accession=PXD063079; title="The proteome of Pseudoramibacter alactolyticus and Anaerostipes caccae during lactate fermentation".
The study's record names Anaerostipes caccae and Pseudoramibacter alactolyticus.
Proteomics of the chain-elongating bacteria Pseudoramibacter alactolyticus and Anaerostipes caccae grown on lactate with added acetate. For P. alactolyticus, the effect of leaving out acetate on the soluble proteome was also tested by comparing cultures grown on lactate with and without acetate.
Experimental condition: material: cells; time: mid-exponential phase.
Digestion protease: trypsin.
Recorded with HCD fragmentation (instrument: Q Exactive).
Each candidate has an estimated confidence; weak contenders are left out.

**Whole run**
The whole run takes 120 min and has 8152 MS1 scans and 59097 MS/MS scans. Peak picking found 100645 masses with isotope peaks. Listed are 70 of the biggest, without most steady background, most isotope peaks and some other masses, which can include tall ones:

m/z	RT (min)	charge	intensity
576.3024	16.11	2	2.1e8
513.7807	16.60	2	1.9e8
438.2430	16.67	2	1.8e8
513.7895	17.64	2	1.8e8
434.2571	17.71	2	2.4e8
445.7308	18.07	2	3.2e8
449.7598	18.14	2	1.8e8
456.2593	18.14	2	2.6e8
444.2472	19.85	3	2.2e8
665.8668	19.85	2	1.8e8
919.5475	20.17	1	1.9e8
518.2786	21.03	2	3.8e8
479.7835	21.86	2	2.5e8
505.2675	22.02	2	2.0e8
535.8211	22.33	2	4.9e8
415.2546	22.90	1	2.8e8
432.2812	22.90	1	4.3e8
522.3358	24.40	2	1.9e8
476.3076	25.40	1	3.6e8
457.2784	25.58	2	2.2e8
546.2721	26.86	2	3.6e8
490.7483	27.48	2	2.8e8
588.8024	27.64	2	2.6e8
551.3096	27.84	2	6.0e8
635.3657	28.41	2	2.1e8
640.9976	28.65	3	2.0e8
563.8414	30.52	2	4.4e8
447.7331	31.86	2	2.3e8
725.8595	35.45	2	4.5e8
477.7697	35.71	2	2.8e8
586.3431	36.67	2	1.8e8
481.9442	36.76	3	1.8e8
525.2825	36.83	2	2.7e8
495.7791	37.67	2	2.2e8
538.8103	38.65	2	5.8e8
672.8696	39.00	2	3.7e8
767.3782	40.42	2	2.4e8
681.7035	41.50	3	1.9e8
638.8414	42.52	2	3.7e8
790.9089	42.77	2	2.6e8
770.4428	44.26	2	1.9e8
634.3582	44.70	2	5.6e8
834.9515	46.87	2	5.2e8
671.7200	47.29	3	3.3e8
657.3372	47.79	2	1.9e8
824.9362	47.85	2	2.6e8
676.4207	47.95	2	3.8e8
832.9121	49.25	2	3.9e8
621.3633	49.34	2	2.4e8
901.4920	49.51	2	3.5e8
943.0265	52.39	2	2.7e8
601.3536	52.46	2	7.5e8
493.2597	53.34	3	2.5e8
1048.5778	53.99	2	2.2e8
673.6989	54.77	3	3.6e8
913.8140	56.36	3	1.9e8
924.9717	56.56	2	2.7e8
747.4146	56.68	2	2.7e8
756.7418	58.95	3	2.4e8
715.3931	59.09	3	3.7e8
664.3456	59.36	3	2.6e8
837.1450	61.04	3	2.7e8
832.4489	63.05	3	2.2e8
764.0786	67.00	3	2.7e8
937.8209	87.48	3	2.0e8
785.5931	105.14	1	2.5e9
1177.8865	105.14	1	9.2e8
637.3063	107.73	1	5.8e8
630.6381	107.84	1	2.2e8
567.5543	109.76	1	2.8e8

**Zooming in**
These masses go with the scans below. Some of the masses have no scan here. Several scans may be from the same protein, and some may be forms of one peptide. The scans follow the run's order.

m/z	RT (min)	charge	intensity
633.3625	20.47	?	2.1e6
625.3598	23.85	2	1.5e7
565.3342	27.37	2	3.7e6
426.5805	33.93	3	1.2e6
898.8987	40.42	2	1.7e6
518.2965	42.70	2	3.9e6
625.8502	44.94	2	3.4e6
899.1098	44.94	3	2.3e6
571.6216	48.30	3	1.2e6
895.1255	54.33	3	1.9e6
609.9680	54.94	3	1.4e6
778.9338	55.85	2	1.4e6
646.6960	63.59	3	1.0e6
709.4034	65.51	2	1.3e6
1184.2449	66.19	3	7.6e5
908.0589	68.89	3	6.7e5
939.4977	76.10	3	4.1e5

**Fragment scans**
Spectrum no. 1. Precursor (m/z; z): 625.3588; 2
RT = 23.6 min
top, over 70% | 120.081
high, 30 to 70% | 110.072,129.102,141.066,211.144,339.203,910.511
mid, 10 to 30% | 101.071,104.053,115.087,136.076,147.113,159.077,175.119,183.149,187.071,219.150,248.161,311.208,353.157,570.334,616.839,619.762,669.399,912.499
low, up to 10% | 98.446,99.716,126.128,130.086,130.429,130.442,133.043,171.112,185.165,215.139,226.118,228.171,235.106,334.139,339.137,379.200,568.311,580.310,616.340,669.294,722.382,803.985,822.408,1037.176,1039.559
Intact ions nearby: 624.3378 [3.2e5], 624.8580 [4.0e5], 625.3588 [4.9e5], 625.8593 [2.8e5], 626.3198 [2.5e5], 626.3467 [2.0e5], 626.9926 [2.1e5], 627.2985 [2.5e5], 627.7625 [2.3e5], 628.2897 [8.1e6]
Ranking: none found

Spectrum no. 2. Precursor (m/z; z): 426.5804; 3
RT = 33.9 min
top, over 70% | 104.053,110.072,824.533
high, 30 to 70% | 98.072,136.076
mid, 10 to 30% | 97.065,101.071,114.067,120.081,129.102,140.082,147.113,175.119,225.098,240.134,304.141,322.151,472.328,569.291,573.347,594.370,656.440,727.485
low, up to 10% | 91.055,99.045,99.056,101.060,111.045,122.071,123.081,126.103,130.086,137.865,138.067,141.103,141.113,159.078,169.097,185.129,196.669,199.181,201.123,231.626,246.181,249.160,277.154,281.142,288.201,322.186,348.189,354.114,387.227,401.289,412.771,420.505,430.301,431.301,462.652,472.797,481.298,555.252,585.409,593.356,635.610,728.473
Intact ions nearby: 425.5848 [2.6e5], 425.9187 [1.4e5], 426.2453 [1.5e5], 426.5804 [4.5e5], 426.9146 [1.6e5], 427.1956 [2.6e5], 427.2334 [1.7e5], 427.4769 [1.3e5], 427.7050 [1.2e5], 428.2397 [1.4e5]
Ranking:
* MPSHPAALALLR as its M+1 isotope	99%
Fragment annotation:
ion	m/z
imm H	110.072
y8+	824.533
imm M	104.053
y4+	472.328
y7+	727.485
int. PSH-H2O	304.141
y6+	656.440
y1+	175.119
int. PSH	322.151
int. PAA	240.134
y11++	573.347
int. SH	225.098
y3+	401.289
int. PA-CO	141.103
int. AL	185.129
y8++	412.771
y5+	585.409
y2+	288.201
y9++	481.298
int. PA	169.097

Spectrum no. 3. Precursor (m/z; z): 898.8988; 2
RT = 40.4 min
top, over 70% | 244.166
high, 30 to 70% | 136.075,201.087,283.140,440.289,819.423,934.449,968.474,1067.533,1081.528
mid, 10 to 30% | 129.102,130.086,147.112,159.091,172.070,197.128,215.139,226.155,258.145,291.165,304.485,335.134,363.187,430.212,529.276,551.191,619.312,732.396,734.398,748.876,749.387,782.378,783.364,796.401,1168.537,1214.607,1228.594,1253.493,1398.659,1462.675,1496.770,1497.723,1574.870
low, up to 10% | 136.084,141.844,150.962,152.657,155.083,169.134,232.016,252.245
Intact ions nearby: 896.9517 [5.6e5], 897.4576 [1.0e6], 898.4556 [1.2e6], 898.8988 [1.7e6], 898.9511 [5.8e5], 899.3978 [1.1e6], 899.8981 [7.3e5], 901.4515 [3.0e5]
Ranking: unassigned

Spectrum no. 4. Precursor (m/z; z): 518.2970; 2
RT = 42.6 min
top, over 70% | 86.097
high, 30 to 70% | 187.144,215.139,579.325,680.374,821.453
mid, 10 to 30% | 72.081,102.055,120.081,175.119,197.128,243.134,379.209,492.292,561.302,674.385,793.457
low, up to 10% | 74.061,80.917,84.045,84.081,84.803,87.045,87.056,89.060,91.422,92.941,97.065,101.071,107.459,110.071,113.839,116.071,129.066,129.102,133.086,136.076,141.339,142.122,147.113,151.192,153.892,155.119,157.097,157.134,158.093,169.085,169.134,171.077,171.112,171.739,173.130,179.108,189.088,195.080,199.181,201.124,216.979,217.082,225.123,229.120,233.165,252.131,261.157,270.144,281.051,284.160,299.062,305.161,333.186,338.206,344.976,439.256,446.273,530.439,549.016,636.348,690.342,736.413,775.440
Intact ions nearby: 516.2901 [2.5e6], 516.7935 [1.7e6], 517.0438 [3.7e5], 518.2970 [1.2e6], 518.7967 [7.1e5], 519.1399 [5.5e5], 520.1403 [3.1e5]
Ranking:
* TIFLDLTGR	95%
Fragment annotation:
ion	m/z
imm L/I	86.097
a2+	187.144
b2+	215.139
y7+	821.453
imm F	120.081
y5+	561.302
b2-H2O+	197.128
y6+	674.385
y1+	175.119
y4+	446.273
a1+	74.061
y1-NH3+	158.093
int. LD-CO	201.124
y3+	333.186
int. LD	229.120
Likely interfering peptide: ELLTSLGFR [z=2] - b2+ 243.134, y3+ 379.209, y4+ 492.292, y5+ 579.325, y6+ 680.374, y7+ 793.457

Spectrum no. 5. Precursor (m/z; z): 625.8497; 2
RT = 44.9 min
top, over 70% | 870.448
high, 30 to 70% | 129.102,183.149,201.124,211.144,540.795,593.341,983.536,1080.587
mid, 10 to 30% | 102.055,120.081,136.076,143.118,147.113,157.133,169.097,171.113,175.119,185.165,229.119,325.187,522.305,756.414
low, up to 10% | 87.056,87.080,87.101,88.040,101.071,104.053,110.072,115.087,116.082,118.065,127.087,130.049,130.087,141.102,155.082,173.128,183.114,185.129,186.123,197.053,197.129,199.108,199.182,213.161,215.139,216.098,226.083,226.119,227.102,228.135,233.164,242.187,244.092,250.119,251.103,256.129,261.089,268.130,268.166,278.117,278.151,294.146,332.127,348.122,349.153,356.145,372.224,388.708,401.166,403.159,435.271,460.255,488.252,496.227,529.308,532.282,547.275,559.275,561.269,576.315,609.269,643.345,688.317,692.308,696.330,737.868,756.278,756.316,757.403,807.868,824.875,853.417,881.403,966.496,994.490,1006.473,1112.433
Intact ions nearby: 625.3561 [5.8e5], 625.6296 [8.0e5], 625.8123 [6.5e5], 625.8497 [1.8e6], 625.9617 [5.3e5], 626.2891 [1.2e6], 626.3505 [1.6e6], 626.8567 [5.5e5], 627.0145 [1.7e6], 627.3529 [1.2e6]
Ranking:
* VAPLNYASFIR	99%
Fragment annotation:
ion	m/z
y7+	870.448
int. PL-CO	183.149
y9++	540.795
y8+	983.536
y5+	593.341
y9+	1080.587
int. PL	211.144
y6+	756.414
int. PLN	325.187
imm Y	136.076
y1+	175.119
a2+	143.118
y4+	522.305
imm F	120.081
b2+	171.113
int. AP	169.097
imm N	87.056
int. AP-CO	141.102
y10++	576.315
b3+	268.166
int. PLNY	488.252
y7-NH3+	853.417
y9-NH3++	532.282
y3+	435.271
y8-NH3+	966.496
int. LN	228.135
int. NYA	349.153

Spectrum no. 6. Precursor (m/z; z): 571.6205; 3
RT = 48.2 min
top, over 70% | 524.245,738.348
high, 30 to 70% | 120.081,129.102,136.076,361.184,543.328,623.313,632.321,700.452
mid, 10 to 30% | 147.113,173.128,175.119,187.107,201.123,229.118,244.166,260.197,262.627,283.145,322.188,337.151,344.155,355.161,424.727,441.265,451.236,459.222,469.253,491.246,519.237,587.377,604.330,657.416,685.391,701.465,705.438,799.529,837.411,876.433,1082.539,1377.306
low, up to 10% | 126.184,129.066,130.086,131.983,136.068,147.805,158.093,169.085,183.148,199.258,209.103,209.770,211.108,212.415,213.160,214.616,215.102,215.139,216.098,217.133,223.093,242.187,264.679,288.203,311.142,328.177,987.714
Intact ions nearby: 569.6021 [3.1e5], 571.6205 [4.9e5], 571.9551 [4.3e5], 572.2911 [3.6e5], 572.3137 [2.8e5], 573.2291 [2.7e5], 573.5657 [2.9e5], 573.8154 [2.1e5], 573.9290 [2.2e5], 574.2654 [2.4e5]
Ranking:
* YFAHIPFVDVYGER	99%
Fragment annotation:
ion	m/z
y4+	524.245
y6+	738.348
imm Y	136.076
b5+	632.321
imm F	120.081
y3+	361.184
y5+	623.313
b4+	519.237
b7+	876.433
a2+	283.145
y7+	837.411
int. VD-CO	187.107
y1+	175.119
int. FAHI	469.253
y4++	262.627
y3-NH3+	344.155
int. AHI	322.188
int. PFVD	459.222
int. AH	209.103
b2+	311.142
int. VD	215.102
y1-NH3+	158.093

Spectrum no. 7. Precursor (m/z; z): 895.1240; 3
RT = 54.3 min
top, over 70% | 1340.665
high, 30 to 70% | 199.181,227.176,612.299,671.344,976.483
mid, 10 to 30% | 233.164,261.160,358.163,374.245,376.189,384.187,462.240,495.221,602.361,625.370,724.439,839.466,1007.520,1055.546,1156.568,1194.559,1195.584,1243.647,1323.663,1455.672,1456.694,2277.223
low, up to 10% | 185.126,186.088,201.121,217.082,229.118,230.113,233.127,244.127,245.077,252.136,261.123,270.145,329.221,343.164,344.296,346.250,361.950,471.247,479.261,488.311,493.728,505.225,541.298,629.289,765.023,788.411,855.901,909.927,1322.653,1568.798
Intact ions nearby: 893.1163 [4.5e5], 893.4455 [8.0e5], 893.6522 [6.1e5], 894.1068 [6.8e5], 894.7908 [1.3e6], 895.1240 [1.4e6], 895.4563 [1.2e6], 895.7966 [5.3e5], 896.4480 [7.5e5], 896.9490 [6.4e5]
Ranking:
* LLFLDEPTANLDPSTSEDVHDIIK as its M+1 isotope	99%
Fragment annotation:
ion	m/z
y12+	1340.665
b2+	227.176
a2+	199.181
int. PTANLD	612.299
y18++	976.483
y13+	1455.672
b3+	374.245
y5+	625.370
int. FLD	376.189
y10+	1156.568
y9+	1055.546
y7+	839.466
int. PTAN	384.187
int. LF-CO	233.164
int. LF	261.160
int. LDE	358.163
y6+	724.439
b5+	602.361
y12-NH3+	1323.663
y14+	1568.798
y12-H2O+	1322.653
int. HDII	479.261
y4+	488.311
int. LD	229.118
int. NLD	343.164
int. AN	186.088
int. PTA	270.145
int. DE	245.077
a3+	346.250
int. PTA-H2O	252.136
int. SE	217.082

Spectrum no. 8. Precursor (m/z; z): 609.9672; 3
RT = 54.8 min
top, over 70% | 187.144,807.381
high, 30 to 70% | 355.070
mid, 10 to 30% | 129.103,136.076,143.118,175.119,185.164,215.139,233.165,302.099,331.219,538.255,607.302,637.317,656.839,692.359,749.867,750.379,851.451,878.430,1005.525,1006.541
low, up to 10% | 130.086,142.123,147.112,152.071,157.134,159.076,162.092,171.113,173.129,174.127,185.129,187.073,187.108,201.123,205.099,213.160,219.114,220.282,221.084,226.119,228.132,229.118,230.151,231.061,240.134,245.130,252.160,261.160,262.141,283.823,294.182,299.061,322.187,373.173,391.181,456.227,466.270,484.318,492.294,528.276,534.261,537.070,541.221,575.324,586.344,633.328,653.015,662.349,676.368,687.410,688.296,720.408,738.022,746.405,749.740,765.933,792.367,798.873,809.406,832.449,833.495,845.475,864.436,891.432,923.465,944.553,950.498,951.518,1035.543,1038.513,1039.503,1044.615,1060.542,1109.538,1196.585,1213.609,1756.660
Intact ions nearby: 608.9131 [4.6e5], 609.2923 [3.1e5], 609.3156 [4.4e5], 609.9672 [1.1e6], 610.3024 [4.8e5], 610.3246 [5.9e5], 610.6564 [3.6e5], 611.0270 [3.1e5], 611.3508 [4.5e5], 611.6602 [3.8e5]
Ranking:
* TIDDAVSAFVEAYDRR	99%
Fragment annotation:
ion	m/z
y14++	807.381
a2+	187.144
y13++	749.867
y12++	692.359
y2+	331.219
b2+	215.139
imm Y	136.076
y10++	607.302
y1+	175.119
y11++	656.839
int. DDA	302.099
int. ID-CO	201.123
y10-NH3+	1196.585
y6-NH3+	792.367
int. DAVS	373.173
int. ID	229.118
y14-NH3++	798.873
y8-NH3+	1038.513
y7-NH3+	891.432
y10+	1213.609
y9-NH3+	1109.538
y8++	528.276
int. DD	231.061
int. VS	187.108
int. SA	159.076
int. DA	187.073
int. AF	219.114
Likely interfering peptide: AVTKFESDVTIVFEDK [z=3] - y1+ 147.112, b2+ 171.113, y2+ 262.141, y3+ 391.181, y4+ 538.255, y5+ 637.317, b6+ 676.368, y7+ 851.451, b8+ 878.430

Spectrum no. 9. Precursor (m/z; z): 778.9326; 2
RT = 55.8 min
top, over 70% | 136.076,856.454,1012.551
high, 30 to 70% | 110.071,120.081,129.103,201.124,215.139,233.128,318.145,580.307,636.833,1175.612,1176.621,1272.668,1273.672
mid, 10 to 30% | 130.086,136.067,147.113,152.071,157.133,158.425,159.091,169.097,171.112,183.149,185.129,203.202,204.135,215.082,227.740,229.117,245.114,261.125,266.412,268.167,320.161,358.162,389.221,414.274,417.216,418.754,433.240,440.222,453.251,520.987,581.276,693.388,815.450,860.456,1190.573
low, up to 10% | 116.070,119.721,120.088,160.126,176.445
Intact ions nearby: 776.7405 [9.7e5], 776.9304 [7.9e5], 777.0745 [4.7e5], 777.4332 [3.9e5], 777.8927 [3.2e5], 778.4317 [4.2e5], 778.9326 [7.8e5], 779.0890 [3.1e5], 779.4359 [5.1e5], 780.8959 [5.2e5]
Ranking:
* LGIPYGVYIFSQAK as its M+1 isotope	99%
Fragment annotation:
ion	m/z
imm Y	136.076
y9+	1012.551
y7+	856.454
int. PY-CO	233.128
y1-H2O+	129.103
y11+ M+1	1273.672
y11+	1272.668
imm F	120.081
int. PYG	318.145
y5+	580.307
y2-NH3+	201.124
y10+ M+1	1176.621
y11++	636.833
y10+	1175.612
y4+	433.240
int. PY	261.125
y6+	693.388
y1-NH3+	130.086
y1+	147.113
int. PYGV	417.216
int. YGV	320.161
int. GIP	268.167
b2+	171.112

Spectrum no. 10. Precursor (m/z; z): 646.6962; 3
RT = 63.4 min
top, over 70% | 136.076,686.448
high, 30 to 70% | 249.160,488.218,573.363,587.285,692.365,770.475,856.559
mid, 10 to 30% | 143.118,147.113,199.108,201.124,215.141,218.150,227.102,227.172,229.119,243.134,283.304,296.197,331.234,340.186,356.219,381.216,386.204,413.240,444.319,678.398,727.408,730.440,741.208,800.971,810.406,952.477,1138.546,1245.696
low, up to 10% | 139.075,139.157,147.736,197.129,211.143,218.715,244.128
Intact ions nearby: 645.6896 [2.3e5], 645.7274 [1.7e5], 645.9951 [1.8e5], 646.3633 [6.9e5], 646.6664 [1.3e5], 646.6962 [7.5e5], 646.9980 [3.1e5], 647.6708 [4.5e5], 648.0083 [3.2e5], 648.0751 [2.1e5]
Ranking:
* YLDKTAPYEGILELLAK as its M+1 isotope	99%
Fragment annotation:
ion	m/z
imm Y	136.076
y6+	686.448
y8+	856.559
a2+	249.160
y5+	573.363
b6+	692.365
y2+	218.150
b10+	1138.546
int. LE	243.134
int. ILE	356.219
y1+	147.113
y3+	331.234
y11+	1245.696
b8+	952.477
b7-H2O++	386.204
int. EGIL	413.240
int. LE-CO	215.141
int. LD	229.119
y2-NH3+	201.124
y4+	444.319
int. DK	244.128

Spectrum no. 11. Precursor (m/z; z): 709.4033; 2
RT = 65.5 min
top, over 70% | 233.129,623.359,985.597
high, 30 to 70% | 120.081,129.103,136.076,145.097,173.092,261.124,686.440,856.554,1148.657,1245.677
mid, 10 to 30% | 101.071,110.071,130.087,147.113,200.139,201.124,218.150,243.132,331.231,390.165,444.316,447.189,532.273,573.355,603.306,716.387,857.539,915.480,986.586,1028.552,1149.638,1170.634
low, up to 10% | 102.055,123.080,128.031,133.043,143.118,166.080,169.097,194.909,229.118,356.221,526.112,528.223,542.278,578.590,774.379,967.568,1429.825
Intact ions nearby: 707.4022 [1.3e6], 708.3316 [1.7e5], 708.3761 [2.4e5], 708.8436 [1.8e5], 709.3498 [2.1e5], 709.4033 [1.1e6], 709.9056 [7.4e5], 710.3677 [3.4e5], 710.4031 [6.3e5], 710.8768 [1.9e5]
Ranking:
* TAPYEGILELLAK	99%
Fragment annotation:
ion	m/z
int. PY-CO	233.129
y9+	985.597
y11++	623.359
y8+	856.554
int. PY	261.124
a2+	145.097
y10+	1148.657
y1-H2O+	129.103
imm Y	136.076
y6+	686.440
b2+	173.092
int. PYE	390.165
y1+	147.113
y2+	218.150
y4+	444.316
y5+	573.355
int. LE	243.132
y2-H2O+	200.139
int. PYEG	447.189
y3+	331.231
y2-NH3+	201.124
y1-NH3+	130.087
imm E	102.055
int. ILE	356.221
y9-H2O+	967.568
int. AP	169.097

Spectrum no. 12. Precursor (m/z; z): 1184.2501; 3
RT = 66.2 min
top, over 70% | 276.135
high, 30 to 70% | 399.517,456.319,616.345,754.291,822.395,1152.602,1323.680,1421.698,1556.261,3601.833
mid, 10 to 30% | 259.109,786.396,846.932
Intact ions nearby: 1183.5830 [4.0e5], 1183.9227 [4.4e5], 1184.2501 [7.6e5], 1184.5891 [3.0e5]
Ranking:
* FQYPTAIFQGYYFEIDN(+0.98)KGNPYYIC(+57.02)PVLK as its M+1 isotope	60%
* FQYPTAIFQ(+0.98)GYYFEIDNKGNPYYIC(+57.02)PVLK as its M+1 isotope	20%
* FQYPTAIFQGYYFEIDNKGNPYYIC(+57.02)PVLK as its M+2 isotope	5%
* something else	15%
Deamidation and a 13C precursor both add about 1 Da.
Fragment annotation (top candidate):
ion	m/z
b2+	276.135
y11+	1323.680
y9+	1152.602
y26++	1556.261
y23++	1421.698
y4+	456.319
y5+	616.345
b2-NH3+	259.109

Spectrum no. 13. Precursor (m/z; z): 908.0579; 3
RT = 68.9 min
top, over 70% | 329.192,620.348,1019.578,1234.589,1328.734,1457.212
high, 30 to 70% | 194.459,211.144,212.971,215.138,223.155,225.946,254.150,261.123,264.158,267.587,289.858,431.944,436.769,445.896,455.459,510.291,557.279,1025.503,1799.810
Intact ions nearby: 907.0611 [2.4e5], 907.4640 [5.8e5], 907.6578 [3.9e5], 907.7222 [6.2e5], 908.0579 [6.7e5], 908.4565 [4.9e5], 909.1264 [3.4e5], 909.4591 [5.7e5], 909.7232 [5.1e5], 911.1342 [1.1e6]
Ranking: unidentified

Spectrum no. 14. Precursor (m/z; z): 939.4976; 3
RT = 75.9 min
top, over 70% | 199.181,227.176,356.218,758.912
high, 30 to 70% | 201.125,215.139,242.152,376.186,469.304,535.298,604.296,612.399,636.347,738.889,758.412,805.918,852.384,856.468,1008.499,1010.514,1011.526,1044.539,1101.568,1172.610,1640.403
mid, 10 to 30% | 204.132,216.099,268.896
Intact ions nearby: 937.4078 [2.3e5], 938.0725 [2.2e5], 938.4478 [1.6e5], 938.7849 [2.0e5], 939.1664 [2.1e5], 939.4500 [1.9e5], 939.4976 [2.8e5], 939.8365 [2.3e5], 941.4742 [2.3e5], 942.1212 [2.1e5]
Ranking: no peptide assigned

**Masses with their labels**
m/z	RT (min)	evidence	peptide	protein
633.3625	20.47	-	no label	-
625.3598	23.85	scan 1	no label	-
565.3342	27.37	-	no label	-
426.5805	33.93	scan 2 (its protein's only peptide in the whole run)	MPSHPAALALLR as its M+1 isotope	Threonylcarbamoyl-AMP synthase (B0MFN6) (rests on one peptide)
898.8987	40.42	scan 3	no label	-
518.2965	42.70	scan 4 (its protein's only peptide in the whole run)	TIFLDLTGR	ABC transporter, ATP-binding protein (B0MEV4) (rests on one peptide)
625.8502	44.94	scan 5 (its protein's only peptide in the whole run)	VAPLNYASFIR	CvpA family protein (B0MIV6) (rests on one peptide)
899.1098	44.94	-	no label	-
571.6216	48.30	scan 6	YFAHIPFVDVYGER	HAD hydrolase, family IA, variant 3 (B0MBU5)
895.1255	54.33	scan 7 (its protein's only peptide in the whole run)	LLFLDEPTANLDPSTSEDVHDIIK as its M+1 isotope	ABC transporter, ATP-binding protein (B0MEV4) (rests on one peptide)
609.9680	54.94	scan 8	TIDDAVSAFVEAYDRR	HAD hydrolase, family IA, variant 3 (B0MBU5)
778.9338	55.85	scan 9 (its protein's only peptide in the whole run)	LGIPYGVYIFSQAK as its M+1 isotope	Glycosyl hydrolase family 25 (B0MGG9) (rests on one peptide)
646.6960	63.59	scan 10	YLDKTAPYEGILELLAK as its M+1 isotope	HAD hydrolase, family IA, variant 3 (B0MBU5)
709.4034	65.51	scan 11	TAPYEGILELLAK	HAD hydrolase, family IA, variant 3 (B0MBU5)
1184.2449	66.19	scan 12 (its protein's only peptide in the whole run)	FQYPTAIFQGYYFEIDN(+0.98)KGNPYYIC(+57.02)PVLK as its M+1 isotope (uncertain)	CvpA family protein (B0MIV6) (rests on one peptide)
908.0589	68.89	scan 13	no label	-
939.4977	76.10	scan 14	no label	-

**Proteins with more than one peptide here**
- Scans 4 and 7: 2 peptides of ABC transporter, ATP-binding protein (ANACAC_02104, B0MEV4, Anaerostipes caccae). These scans cover residues 162-185 and 279-287 of its 290 residues.
- Scans 5 and 12: 2 peptides of CvpA family protein (ANACAC_03561, B0MIV6, Anaerostipes caccae). These scans cover residues 180-190 and 239-267 of its 547 residues.
- Scans 6, 8, 10 and 11: 4 peptides of HAD hydrolase, family IA, variant 3 (ANACAC_00885, B0MBU5, Anaerostipes caccae). These scans cover residues 68-100 and 126-139 of its 222 residues.